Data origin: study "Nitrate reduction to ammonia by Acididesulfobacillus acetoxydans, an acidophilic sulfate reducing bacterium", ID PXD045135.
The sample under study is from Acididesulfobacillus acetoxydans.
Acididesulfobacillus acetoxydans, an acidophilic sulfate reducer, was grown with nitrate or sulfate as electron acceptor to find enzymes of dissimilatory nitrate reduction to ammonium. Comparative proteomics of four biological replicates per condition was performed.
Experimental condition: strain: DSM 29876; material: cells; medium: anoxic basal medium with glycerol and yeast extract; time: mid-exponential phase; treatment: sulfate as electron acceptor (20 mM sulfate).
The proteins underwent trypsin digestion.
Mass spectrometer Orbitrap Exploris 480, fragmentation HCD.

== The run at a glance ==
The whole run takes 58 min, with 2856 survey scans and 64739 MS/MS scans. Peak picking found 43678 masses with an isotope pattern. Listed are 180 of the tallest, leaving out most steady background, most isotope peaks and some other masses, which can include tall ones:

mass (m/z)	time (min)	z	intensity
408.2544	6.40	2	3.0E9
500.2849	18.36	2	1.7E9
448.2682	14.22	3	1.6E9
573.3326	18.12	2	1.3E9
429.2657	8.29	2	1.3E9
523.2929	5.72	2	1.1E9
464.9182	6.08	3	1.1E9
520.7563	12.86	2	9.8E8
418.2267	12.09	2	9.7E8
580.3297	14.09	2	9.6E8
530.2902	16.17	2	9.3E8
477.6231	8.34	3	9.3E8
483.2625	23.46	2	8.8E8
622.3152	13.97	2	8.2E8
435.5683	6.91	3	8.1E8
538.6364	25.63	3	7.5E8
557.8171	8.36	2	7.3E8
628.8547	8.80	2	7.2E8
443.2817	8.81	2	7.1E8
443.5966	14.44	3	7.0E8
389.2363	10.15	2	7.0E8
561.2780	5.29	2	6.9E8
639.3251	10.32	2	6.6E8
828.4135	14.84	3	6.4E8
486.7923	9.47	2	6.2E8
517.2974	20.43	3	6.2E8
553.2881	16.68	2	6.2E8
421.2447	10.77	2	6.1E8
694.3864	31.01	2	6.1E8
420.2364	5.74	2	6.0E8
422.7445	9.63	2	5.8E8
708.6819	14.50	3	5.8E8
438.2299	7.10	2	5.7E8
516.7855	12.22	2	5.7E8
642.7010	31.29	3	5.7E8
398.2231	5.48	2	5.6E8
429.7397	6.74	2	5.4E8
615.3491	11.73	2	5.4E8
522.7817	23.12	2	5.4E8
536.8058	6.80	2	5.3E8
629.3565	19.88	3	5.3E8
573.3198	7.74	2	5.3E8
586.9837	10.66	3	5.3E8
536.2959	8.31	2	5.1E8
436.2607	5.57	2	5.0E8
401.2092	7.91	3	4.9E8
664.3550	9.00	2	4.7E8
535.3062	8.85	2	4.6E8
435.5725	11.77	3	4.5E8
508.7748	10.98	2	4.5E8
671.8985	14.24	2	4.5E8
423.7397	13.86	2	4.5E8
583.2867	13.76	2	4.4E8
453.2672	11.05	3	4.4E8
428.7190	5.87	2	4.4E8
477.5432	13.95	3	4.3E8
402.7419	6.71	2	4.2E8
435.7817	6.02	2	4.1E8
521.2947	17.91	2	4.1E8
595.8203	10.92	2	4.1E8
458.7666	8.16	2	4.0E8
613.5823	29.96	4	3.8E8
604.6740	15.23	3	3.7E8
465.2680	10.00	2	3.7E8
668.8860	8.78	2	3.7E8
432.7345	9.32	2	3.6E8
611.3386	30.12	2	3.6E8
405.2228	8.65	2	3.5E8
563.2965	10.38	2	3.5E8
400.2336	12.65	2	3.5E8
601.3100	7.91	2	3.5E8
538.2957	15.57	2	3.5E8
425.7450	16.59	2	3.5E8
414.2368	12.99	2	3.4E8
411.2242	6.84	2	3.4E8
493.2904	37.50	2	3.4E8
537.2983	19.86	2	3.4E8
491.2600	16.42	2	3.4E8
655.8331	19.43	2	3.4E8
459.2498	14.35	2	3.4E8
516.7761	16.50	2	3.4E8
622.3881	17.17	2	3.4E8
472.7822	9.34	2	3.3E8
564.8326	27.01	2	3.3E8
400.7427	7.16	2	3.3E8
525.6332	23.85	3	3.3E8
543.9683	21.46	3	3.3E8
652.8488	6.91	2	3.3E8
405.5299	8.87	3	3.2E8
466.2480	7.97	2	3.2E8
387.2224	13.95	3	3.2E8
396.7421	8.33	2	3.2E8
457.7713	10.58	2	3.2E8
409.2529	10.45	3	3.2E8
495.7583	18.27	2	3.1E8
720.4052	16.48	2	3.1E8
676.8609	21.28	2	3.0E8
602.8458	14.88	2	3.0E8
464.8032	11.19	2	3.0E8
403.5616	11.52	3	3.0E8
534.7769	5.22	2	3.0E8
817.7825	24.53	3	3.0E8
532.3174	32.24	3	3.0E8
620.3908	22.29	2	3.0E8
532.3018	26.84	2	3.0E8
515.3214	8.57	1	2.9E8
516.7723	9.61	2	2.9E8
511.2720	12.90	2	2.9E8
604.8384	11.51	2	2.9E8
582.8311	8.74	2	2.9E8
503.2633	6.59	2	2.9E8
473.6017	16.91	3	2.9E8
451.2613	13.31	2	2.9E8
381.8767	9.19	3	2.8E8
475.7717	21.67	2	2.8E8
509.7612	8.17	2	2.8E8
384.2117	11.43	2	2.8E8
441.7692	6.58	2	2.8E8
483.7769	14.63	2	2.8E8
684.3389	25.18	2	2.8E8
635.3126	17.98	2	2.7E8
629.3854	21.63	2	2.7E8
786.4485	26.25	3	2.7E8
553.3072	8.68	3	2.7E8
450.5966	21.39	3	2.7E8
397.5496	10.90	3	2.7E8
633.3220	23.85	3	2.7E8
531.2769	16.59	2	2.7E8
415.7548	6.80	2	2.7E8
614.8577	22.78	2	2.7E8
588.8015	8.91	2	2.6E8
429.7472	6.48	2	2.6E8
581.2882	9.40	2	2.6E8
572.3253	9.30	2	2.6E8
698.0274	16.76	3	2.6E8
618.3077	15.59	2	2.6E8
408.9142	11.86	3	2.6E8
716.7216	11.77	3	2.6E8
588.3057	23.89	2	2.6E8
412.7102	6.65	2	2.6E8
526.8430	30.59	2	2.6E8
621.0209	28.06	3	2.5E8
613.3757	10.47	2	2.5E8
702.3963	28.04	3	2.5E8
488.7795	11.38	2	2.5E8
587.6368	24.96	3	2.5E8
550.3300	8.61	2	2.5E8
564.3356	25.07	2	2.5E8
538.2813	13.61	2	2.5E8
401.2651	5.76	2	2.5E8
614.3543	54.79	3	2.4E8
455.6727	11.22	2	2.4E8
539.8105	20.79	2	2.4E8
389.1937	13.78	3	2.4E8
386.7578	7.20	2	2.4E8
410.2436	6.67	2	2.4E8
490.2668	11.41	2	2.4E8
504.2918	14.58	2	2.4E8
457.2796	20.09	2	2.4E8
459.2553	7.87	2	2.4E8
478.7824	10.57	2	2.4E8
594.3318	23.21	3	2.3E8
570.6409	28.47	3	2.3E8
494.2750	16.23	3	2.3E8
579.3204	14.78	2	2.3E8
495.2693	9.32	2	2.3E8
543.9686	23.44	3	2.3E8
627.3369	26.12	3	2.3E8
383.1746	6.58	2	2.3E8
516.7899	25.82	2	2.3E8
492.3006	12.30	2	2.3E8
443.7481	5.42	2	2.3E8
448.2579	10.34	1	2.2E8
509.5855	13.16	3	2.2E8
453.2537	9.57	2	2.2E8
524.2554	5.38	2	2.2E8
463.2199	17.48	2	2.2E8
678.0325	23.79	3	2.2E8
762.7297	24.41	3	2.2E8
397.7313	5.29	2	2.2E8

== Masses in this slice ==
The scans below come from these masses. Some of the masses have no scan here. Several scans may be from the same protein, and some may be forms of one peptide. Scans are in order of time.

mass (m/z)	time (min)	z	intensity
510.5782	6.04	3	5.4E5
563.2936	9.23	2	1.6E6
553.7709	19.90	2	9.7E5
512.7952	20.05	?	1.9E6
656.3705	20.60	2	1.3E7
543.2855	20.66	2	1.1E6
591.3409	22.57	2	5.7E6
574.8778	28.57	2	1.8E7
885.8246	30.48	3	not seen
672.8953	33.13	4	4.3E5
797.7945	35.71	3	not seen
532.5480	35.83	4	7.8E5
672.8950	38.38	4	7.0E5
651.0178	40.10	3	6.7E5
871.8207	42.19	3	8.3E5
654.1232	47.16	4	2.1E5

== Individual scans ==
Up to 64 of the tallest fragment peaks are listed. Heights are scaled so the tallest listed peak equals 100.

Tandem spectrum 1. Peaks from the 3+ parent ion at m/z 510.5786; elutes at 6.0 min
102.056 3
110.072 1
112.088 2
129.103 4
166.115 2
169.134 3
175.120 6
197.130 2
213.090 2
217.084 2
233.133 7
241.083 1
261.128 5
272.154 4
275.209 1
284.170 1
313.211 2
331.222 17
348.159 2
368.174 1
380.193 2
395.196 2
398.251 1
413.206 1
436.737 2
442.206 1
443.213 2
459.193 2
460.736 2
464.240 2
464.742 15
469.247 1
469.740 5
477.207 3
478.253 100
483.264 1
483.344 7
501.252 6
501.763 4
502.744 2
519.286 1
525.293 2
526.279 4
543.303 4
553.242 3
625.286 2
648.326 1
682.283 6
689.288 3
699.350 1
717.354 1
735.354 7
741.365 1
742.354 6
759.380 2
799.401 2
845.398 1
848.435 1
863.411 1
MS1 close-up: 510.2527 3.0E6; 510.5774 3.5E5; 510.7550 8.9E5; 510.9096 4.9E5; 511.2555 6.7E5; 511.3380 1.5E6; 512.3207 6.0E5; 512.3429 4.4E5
Shortlist: {"QEQGQE(-h2o)ISEEDKK": 0.35}
From: Control of competence regulator ComK, YlbF/YmcA (DEACI_2602, A0A8S0WZF5), if the peptide is right
Peak labels: y6 (735.354), b6 (682.283), y1-H2O (129.103), b5-H2O (553.242), E immonium (102.056), y5 (648.326), y6-H2O (717.354), y2 (275.209), y7 (848.435), y6^2 (368.174), b2-NH3 (241.083), y4 (519.286)

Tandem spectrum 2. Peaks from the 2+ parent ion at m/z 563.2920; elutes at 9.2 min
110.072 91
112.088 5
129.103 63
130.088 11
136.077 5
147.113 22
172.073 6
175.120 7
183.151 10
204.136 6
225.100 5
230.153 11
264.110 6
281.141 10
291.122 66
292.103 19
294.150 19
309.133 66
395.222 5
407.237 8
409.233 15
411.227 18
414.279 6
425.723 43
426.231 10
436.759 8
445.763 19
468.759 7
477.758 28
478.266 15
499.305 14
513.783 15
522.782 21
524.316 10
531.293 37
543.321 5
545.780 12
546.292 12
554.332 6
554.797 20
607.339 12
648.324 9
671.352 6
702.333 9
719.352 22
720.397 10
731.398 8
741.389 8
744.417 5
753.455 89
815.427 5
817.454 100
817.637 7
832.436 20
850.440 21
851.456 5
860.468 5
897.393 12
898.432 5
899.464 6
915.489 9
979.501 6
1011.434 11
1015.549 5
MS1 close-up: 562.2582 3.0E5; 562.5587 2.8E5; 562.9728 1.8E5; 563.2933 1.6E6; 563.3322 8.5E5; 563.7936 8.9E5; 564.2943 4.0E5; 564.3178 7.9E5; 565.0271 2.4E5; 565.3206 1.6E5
Shortlist: {"GNHPIEALM(ox)K": 0.99}
From: Spore_ytfJ: sporulation protein YtfJ (DEACI_2572, A0A8S0X5Z0)
Peak labels: y7 (817.454), H immonium (110.072), y7-CH4SO (753.455), b3-H2O (291.122), b3 (309.133), y1-H2O (129.103), precursor-CH4SO^2 (531.293), y8^2 (477.758), b7 (719.352), y1 (147.113), b8 (832.436), y2 (294.150), b3-NH3 (292.103), y8-CH4SO^2 (445.763), internal-PIEA (411.227), y4 (478.266), y7^2 (409.233), y1-NH3 (130.088), y2-CH4SO (230.153), a3 (281.141), y6 (720.397), b6 (648.324), b7-NH3 (702.333), y3 (407.237), y8-H2O^2 (468.759), b2 (172.073), y5-CH4SO (543.321)

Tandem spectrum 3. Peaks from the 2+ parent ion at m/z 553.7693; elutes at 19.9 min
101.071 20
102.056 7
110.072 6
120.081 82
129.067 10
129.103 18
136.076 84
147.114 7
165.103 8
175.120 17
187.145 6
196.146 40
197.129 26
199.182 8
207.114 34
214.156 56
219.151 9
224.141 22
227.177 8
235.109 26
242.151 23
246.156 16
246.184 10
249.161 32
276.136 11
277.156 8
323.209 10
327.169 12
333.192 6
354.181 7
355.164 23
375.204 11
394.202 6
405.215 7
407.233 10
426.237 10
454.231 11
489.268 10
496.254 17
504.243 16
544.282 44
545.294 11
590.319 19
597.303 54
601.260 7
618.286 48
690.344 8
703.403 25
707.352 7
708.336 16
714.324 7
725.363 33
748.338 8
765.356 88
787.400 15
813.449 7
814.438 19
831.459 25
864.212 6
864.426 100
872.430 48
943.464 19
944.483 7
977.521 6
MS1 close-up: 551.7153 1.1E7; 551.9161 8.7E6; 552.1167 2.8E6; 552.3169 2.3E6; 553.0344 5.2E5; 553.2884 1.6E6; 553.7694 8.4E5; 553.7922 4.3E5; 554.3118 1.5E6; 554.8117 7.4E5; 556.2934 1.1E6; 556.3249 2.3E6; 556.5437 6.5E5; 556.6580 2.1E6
Shortlist: {"YAFQTYTGR": 0.99}
From: Peptidase M20 (DEACI_1360, A0A8S0WFG8)
Peak labels: Y immonium (136.076), F immonium (120.081), y5 (597.303), y7 (872.430), a2 (207.114), y6 (725.363), b2 (235.109), Q immonium (101.071), y8 (943.464), y4 (496.254), y1 (175.120), y6-NH3 (708.336), y6-H2O (707.352), a3 (354.181), y3 (333.192)
Probable second peptide in the scan: YLQLTGADVK [z=2] - y1 (147.114), y2 (246.184), b2 (277.156), b3 (405.215), y5 (489.268), y6 (590.319), y7 (703.403), y8 (831.459)

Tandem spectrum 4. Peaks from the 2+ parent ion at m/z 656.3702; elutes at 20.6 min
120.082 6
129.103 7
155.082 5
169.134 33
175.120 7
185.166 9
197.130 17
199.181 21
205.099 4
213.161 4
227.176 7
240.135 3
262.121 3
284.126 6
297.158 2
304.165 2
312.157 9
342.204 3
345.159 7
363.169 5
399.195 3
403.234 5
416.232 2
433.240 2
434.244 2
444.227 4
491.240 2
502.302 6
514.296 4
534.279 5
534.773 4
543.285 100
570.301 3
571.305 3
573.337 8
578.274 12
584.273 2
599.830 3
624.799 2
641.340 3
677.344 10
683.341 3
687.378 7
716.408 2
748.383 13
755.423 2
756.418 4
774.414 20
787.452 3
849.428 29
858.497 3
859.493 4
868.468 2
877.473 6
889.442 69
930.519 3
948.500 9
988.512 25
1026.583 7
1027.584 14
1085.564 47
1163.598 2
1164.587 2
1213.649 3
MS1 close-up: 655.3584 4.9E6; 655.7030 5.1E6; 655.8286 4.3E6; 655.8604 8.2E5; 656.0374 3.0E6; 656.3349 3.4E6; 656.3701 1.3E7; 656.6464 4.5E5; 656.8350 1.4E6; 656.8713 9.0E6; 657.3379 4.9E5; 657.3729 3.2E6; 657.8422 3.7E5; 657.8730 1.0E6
Shortlist: {"LLPVDSNAVVER": 0.99}
From: Spore_ytfJ: sporulation protein YtfJ (DEACI_2572, A0A8S0X5Z0)
Peak labels: y10^2 (543.285), y8 (889.442), y10 (1085.564), internal-PV-CO (169.134), y9 (988.512), a2 (199.181), y7 (774.414), internal-PV (197.130), internal-PVD (312.157), y5 (573.337), b2 (227.176), y6 (687.378), y1 (175.120), y4 (502.302), y3 (403.234), y10-H2O^2 (534.279), y10-NH3^2 (534.773), y11^2 (599.830), y2 (304.165), internal-PVDSNA (584.273)
Probable second peptide in the scan: FGGTVTAVSMGGAR [z=2] - b2 (205.099), b3 (262.121), b4 (363.169), y5 (491.240), y6 (578.274), y7 (677.344), y8 (748.383), y9 (849.428), y10 (948.500)

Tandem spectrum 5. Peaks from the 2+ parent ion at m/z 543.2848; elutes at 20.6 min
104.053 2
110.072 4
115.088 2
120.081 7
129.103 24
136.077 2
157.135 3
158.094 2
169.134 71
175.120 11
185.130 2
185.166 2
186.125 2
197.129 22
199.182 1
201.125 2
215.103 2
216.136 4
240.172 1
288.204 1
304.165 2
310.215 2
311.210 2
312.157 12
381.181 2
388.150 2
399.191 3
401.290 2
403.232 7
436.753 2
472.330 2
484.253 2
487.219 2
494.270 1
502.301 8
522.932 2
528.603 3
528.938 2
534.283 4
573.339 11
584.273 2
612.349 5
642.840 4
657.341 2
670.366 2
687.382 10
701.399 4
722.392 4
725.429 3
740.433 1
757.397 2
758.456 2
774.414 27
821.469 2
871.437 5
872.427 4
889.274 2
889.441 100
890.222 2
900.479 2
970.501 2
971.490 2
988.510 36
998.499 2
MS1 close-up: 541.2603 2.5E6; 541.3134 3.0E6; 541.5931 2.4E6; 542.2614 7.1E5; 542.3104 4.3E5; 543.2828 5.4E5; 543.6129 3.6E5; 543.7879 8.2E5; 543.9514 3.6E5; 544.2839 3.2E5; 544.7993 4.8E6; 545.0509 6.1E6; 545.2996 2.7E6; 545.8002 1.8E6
Compared with scan 4, this peptide measures about 226.17 Da lighter. Recurring here: scan 4's y2, y3, y4, y5, y6, y7, y8 and y9.
Shortlist: {"PVDSNAVVER": 0.99}
From: Spore_ytfJ: sporulation protein YtfJ (DEACI_2572, A0A8S0X5Z0)
Peak labels: y8 (889.441), a2 (169.134), y9 (988.510), y7 (774.414), b2 (197.129), b3 (312.157), y5 (573.339), y1 (175.120), y6 (687.382), y4 (502.301), y3 (403.232), y8-H2O (871.437), precursor-H2O^2 (534.283), b4 (399.191), y9-NH3 (971.490), internal-DSNA (388.150), y2 (304.165), b6 (584.273), internal-VD (215.103), y1-NH3 (158.094), y9-H2O (970.501), b4-H2O (381.181)

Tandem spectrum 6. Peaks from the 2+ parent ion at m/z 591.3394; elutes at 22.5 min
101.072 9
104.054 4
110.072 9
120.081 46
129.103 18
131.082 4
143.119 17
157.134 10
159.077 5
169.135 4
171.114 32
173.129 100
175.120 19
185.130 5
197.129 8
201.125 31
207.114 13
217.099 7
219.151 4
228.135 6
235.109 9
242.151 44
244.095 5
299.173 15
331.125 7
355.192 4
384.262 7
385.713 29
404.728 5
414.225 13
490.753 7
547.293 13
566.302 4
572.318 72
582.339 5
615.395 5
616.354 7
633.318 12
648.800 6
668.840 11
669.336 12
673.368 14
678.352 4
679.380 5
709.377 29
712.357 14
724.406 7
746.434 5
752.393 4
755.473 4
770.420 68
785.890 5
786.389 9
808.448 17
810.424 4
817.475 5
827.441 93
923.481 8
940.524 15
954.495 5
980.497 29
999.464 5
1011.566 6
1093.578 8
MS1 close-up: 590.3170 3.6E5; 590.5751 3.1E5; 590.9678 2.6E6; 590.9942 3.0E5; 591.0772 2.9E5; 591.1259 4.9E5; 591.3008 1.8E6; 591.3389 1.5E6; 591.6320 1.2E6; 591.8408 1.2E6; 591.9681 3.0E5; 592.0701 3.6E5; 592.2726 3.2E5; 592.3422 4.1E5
Shortlist: {"GLALGPGGAELAR": 0.99}
From: Glycerate 3-kinase (DEACI_0356, A0A8S0X0B1)
Peak labels: y9 (827.441), y8 (770.420), b3 (242.151), b2 (171.114), y8^2 (385.713), y1 (175.120), a2 (143.119), y10 (940.524), y7 (673.368), y9^2 (414.225), y11 (1011.566), precursor-H2O^2 (582.339)
Probable second peptide in the scan: TVFSAGDLGDVHPNSVR [z=3] - b2 (201.125), y5 (572.318), y6 (709.377), y7 (808.448), y8 (923.481), y9 (980.497), y10 (1093.578)

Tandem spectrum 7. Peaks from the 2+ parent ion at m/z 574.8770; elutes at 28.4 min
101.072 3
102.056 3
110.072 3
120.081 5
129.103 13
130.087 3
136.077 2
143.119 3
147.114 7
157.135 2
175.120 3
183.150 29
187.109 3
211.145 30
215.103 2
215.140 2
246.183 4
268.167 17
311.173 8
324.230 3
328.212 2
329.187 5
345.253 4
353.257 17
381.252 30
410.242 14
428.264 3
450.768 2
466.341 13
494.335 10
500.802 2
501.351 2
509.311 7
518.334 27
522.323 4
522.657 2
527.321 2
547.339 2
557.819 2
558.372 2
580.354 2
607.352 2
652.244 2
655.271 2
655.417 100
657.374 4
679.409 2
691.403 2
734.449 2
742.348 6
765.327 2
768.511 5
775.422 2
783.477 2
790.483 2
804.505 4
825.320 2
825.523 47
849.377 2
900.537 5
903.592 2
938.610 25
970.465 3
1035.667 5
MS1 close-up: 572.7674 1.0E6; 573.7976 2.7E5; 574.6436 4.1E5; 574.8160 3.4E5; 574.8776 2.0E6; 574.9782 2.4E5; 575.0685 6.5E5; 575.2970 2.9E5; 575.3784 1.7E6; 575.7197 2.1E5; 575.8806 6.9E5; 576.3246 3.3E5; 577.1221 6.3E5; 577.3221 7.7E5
Shortlist: {"LPIGIPGGVVVK": 0.99}
From: Large ribosomal subunit protein uL6 (rplF, A0A8S0XAN4)
Peak labels: y7 (655.417), y9 (825.523), b2 (211.145), b4 (381.252), a2 (183.150), y11^2 (518.334), y10 (938.610), a4 (353.257), internal-PIG (268.167), internal-PGGVV (410.242), a5 (466.341), y1-H2O (129.103), b5 (494.335), internal-PGGV (311.173), internal-PGGVVV (509.311), y1 (147.114), y11 (1035.667), y2 (246.183), b9 (804.505), y3 (345.253), b3 (324.230), y1-NH3 (130.087), y7^2 (328.212)

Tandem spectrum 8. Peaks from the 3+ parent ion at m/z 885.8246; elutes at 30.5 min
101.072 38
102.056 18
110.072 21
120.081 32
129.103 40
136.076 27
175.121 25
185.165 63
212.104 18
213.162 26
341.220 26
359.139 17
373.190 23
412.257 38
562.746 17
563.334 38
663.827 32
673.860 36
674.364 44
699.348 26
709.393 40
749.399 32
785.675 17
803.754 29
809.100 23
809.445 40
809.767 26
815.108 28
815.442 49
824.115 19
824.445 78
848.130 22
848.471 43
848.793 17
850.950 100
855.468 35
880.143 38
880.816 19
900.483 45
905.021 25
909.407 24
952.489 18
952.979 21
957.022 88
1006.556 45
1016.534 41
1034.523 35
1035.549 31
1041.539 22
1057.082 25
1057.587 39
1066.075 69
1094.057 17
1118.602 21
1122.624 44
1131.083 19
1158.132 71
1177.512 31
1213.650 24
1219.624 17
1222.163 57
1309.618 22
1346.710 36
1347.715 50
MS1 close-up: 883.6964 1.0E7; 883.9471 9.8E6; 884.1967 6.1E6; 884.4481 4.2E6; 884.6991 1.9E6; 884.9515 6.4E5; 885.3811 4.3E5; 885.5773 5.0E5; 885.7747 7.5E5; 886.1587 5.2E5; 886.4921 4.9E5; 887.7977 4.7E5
Shortlist: {"LVQALVKRPSLTGEEGEVADFLQR": 0.90}
From: Peptidase M20 (DEACI_1360, A0A8S0WFG8)
Peak labels: y21^2 (1158.132), y19^2 (1066.075), a2 (185.165), y22^2 (1222.163), y22^3 13C (815.442), y20^2 (1122.624), y7 (848.471), y18^2 (1016.534), y19-H2O^2 13C (1057.587), b4 (412.257), precursor-NH3^3 (880.143), y4 (563.334), Q immonium (101.072), y9 (1034.523), F immonium (120.081), y6 (749.399), y22^3 (815.108), b3 (341.220), b2 (213.162), y19-H2O^2 (1057.082), y1 (175.121), y22-NH3^2 (1213.650), y23^3 (848.130), E immonium (102.056), y17^2 (952.489)

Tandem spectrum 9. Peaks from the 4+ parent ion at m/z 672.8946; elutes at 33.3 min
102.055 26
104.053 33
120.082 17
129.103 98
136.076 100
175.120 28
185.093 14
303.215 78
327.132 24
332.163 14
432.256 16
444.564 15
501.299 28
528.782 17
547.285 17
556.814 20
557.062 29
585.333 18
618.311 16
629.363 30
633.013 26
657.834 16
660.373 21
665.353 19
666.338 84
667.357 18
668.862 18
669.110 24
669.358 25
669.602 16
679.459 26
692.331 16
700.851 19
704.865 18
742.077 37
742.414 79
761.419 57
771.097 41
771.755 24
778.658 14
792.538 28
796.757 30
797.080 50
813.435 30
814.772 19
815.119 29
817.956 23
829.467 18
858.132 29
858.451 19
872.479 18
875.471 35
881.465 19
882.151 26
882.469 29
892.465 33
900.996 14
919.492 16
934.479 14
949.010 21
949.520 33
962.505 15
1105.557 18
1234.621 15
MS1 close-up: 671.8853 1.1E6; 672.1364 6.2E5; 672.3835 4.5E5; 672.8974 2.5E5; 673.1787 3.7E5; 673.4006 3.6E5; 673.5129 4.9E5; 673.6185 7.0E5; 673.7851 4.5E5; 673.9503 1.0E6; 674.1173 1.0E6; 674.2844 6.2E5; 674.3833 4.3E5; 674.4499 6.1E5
Shortlist: {"IGKLPIGIPGGVVVKMEGNTVTVQGPK": 0.60}
From: Large ribosomal subunit protein uL6 (rplF, A0A8S0XAN4), if the peptide is right
Peak labels: y1-H2O (129.103), M immonium (104.053), y6 (629.363), b8 (792.538), y19^3 (633.013), b7 (679.459), E immonium (102.055), y19^2 (949.010), y8 (829.467)

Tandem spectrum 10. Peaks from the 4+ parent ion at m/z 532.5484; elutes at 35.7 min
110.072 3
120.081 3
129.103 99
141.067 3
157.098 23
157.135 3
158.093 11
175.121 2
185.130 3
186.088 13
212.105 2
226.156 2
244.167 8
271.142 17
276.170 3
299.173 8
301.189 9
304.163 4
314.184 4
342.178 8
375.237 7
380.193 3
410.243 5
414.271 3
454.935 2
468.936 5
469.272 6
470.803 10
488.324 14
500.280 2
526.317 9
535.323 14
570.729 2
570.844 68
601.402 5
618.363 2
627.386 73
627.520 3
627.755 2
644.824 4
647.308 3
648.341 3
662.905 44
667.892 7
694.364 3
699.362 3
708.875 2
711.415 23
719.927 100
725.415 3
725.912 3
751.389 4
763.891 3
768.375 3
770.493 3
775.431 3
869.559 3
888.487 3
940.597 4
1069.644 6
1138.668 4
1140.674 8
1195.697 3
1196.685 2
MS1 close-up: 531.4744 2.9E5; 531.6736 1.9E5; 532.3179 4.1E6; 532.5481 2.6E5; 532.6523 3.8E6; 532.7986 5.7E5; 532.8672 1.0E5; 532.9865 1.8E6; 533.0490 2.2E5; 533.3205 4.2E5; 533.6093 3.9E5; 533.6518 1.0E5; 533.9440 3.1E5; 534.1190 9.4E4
Shortlist: {"ELHPSIHLAVEDGQILVTR": 0.90}
From: Large ribosomal subunit protein uL6 (rplF, A0A8S0XAN4)
Peak labels: y4 (488.324), y1-NH3 (158.093), y3 (375.237), H immonium (110.072), y2 (276.170), b14^2 (763.891), b3 (380.193), y13^2 (725.912), y1 (175.121)
Probable second peptide in the scan: GVNALAEAVRVTLGPK [z=3] - b2 (157.098), y2 (244.167), b3 (271.142), y3 (301.189), b4 (342.178), y7 (770.493), y8 (869.559), y9 (940.597), y10 (1069.644)

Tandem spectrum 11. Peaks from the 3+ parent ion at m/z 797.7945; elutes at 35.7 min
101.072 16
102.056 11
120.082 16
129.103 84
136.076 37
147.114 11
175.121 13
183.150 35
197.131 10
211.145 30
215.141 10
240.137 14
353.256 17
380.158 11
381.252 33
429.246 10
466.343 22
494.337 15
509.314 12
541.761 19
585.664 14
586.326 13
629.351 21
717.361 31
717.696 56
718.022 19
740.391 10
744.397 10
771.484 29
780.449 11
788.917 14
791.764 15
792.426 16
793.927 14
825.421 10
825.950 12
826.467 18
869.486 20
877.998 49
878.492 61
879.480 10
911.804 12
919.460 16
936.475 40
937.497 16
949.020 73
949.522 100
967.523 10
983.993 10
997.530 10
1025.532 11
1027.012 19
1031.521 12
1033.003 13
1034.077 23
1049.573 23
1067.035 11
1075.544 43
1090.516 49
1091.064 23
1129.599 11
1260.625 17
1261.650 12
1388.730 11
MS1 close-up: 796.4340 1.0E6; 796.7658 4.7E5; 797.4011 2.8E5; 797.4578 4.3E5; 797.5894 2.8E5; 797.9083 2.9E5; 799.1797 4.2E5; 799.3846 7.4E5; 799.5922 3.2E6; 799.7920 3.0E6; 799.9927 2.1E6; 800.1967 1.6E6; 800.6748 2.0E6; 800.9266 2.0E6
Shortlist: {"LPIGIPGGVVVKMEGNTVTVQGPK as its M+1 isotope": 0.99}
From: Large ribosomal subunit protein uL6 (rplF, A0A8S0XAN4)
Peak labels: y19^2 13C (949.522), y1-H2O (129.103), y19^2 (949.020), a2 (183.150), b4 (381.252), b2 (211.145), y21^2 (1034.077), a5 (466.343), y6 (629.351), y12 (1260.625), a4 (353.256), Q immonium (101.072), b5 (494.337), y15^2 (793.927), internal-PGGVVV (509.314), y11 (1129.599), y1 (147.114), E immonium (102.056), y13 (1388.730), y4 (429.246), y14^2 (744.397)

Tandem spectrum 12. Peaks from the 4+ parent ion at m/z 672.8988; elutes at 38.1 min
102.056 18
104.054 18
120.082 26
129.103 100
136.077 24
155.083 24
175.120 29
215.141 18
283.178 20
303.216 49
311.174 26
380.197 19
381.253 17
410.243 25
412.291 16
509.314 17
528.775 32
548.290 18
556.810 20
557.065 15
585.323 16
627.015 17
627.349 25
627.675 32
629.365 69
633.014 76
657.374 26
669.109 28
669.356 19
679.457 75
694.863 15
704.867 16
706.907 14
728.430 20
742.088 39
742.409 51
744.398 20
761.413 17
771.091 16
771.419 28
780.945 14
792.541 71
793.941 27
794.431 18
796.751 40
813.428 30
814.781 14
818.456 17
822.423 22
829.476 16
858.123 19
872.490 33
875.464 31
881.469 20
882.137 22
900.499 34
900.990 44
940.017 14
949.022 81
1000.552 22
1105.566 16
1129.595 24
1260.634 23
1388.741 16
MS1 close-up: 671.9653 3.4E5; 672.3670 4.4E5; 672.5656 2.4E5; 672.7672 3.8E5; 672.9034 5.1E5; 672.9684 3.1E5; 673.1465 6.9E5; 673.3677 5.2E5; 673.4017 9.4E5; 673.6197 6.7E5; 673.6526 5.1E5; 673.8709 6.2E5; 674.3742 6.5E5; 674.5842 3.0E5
Shortlist: {"IGKLPIGIPGGVVVKMEGNTVTVQGPK": 0.99}
From: Large ribosomal subunit protein uL6 (rplF, A0A8S0XAN4)
Peak labels: y1-H2O (129.103), y19^2 (949.022), y19^3 (633.014), b7 (679.457), b8 (792.541), y6 (629.365), y18^2 (900.499), y15^2 (793.941), internal-PGGV (311.174), internal-PGGVV (410.243), y11 (1129.595), y12 (1260.634), y10 (1000.552), y14^2 (744.398), y7 (728.430), y3-H2O (283.178), M immonium (104.054), E immonium (102.056), internal-LPIG (381.253), internal-PGGVVV (509.314), b4 (412.291), y8 (829.476), y13 (1388.741), y13^2 (694.863), y19-H2O^2 (940.017)

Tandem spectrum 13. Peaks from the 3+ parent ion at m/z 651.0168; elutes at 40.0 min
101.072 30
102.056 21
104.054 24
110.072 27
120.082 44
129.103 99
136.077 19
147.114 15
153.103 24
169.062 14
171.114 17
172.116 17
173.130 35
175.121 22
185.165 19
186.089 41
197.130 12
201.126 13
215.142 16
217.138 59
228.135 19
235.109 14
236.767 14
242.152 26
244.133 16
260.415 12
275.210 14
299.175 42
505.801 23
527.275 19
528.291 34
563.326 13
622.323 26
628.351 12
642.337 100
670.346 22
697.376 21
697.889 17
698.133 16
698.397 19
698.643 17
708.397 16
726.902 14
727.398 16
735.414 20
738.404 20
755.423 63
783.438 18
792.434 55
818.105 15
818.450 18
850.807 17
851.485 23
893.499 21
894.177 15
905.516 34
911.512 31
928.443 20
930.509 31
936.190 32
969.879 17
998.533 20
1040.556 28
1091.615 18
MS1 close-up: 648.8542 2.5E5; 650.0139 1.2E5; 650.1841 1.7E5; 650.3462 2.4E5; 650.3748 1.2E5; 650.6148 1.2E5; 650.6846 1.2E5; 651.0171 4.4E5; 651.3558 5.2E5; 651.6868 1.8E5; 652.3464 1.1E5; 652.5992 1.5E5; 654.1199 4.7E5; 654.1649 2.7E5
Shortlist: {"ANLLEEIQEGVINGQAPR": 0.99}
From: Cobalamin (Vitamin B12)-binding domain protein (DEACI_0101, A0A8S0W1L1)
Peak labels: y6 (642.337), y7 (755.423), b3 (299.175), b2 (186.089), y5 (528.291), y9 (911.512), Q immonium (101.072), y10 (1040.556), y1 (175.121), b6 (670.346), E immonium (102.056), b7 (783.438), b2-NH3 (169.062)

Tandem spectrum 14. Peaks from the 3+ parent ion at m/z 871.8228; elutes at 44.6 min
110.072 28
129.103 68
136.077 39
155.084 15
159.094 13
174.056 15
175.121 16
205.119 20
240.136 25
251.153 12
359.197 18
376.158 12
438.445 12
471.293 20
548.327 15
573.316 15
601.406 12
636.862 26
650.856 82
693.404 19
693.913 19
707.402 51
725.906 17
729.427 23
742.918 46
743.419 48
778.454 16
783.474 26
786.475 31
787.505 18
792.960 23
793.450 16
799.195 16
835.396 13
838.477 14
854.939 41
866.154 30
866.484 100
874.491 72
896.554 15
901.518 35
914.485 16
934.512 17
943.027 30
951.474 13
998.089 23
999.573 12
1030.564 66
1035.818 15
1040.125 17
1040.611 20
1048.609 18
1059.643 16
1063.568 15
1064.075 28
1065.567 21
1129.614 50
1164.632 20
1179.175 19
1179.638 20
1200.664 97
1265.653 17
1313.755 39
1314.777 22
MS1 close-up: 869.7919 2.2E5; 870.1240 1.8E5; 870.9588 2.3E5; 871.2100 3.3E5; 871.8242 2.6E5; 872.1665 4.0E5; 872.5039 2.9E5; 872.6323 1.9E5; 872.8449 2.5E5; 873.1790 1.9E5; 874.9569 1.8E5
Compared with scan 10, the neutral mass is about 486.28 Da heavier. Recurring here: scan 10's y1 and y13^2. Moved by the same mass: that scan's b3 to 866.484 (b8 here).
Shortlist: {"GSLTKELHPSIHLAVEDGQILVTR": 0.99}
From: Large ribosomal subunit protein uL6 (rplF, A0A8S0XAN4)
Peak labels: b8 (866.484), y11 (1200.664), b12^2 (650.856), y16^2 (874.491), y9 (1030.564), b13^2 (707.402), y10 (1129.614), b14^2 13C (743.419), b14^2 (742.918), y12 (1313.755), y8 (901.518), y7 (786.475), y17^2 (943.027), precursor-NH3^3 (866.154), H immonium (110.072), y19^2 (1064.075), b3-H2O (240.136), b7 (729.427), y4-NH3 (471.293), b4 (359.197), y13^2 (725.906), y17-NH3^2 (934.512), y1 (175.121), b17^2 (914.485), b20^2 (1063.568), b11-H2O^2 (573.316), a8 (838.477), y18^2 (999.573), y5 (601.406), internal-LH (251.153)

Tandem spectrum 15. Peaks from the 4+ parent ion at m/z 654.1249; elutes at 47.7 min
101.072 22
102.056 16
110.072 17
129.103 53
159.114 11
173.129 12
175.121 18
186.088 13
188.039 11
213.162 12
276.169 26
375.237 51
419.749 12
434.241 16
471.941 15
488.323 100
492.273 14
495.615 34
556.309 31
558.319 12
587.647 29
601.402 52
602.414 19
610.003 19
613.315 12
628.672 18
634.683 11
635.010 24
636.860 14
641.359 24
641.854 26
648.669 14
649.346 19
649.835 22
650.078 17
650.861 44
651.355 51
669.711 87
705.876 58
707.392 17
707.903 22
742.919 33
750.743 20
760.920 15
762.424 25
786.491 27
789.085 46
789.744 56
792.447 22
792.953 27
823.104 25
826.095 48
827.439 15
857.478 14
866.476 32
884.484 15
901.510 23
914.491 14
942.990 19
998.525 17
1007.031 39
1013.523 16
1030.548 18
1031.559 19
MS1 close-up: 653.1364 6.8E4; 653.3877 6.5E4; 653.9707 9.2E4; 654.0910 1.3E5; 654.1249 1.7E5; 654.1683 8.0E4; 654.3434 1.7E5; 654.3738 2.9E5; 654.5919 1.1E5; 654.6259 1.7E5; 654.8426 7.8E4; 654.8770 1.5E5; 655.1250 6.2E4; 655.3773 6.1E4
The same neutral mass as scan 14, in a different charge state, but 3 min later. Recurring here: that scan's b13^2, b14^2, b17^2, y1, y5, y7, y8 and y9.
Shortlist: {"GSLTKELHPSIHLAVEDGQILVTR": 0.90}
From: Large ribosomal subunit protein uL6 (rplF, A0A8S0XAN4)
Peak labels: y4 (488.323), y5 (601.402), y3 (375.237), b12^2 (650.861), b19^2 (1007.031), b14^3 (495.615), b14^2 (742.919), b8 (866.476), y10-H2O^2 (556.309), y7 (786.491), b15^2 13C (792.953), b12-H2O^2 (641.854), y2 (276.169), y8 (901.510), b15^2 (792.447), Q immonium (101.072), b17^3 (610.003), y9 13C (1031.559), b18^2 (942.990), y1 (175.121), y9 (1030.548), b13^2 (707.392), H immonium (110.072), b19-NH3^2 (998.525), y9-NH3 (1013.523), E immonium (102.056), b12^3 (434.241), y8-NH3 (884.484), b13^3 (471.941), b17^2 (914.491), internal-GQ (186.088), internal-LV (213.162)

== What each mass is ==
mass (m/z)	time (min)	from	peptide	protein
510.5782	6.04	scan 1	QEQGQE(-h2o)ISEEDKK (only a guess)	Control of competence regulator ComK, YlbF/YmcA (A0A8S0WZF5), if the peptide is right
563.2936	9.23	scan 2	GNHPIEALM(ox)K	Spore_ytfJ: sporulation protein YtfJ (A0A8S0X5Z0)
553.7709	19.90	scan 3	YAFQTYTGR	Peptidase M20 (A0A8S0WFG8)
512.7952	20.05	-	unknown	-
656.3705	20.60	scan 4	LLPVDSNAVVER	Spore_ytfJ: sporulation protein YtfJ (A0A8S0X5Z0)
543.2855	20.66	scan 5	PVDSNAVVER	Spore_ytfJ: sporulation protein YtfJ (A0A8S0X5Z0)
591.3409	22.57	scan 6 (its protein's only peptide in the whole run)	GLALGPGGAELAR	Glycerate 3-kinase (A0A8S0X0B1) (rests on one peptide)
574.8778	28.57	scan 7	LPIGIPGGVVVK	rplF
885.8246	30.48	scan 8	LVQALVKRPSLTGEEGEVADFLQR	Peptidase M20 (A0A8S0WFG8)
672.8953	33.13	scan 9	IGKLPIGIPGGVVVKMEGNTVTVQGPK (uncertain)	rplF, if the peptide is right
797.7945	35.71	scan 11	LPIGIPGGVVVKMEGNTVTVQGPK as its M+1 isotope	rplF
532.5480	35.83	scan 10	ELHPSIHLAVEDGQILVTR	rplF
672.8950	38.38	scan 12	IGKLPIGIPGGVVVKMEGNTVTVQGPK	rplF
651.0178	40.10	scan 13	ANLLEEIQEGVINGQAPR	Cobalamin (Vitamin B12)-binding domain protein (A0A8S0W1L1)
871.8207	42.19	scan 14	GSLTKELHPSIHLAVEDGQILVTR	rplF
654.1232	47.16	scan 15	GSLTKELHPSIHLAVEDGQILVTR	rplF

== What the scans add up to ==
- Scans 2, 4 and 5: 3 peptides of Spore_ytfJ: sporulation protein YtfJ (DEACI_2572, A0A8S0X5Z0). These scans cover residues 2-11 and 104-115 of its 146 residues.
- Scans 3 and 8: 2 peptides of Peptidase M20 (DEACI_1360, A0A8S0WFG8). These scans cover residues 11-34 and 280-288 of its 390 residues.
- Scans 7, 10, 11, 12, 14 and 15: 5 peptides of Large ribosomal subunit protein uL6 (rplF, A0A8S0XAN4). These scans cover residues 4-54 of its 184 residues. Scan 9 may belong here too.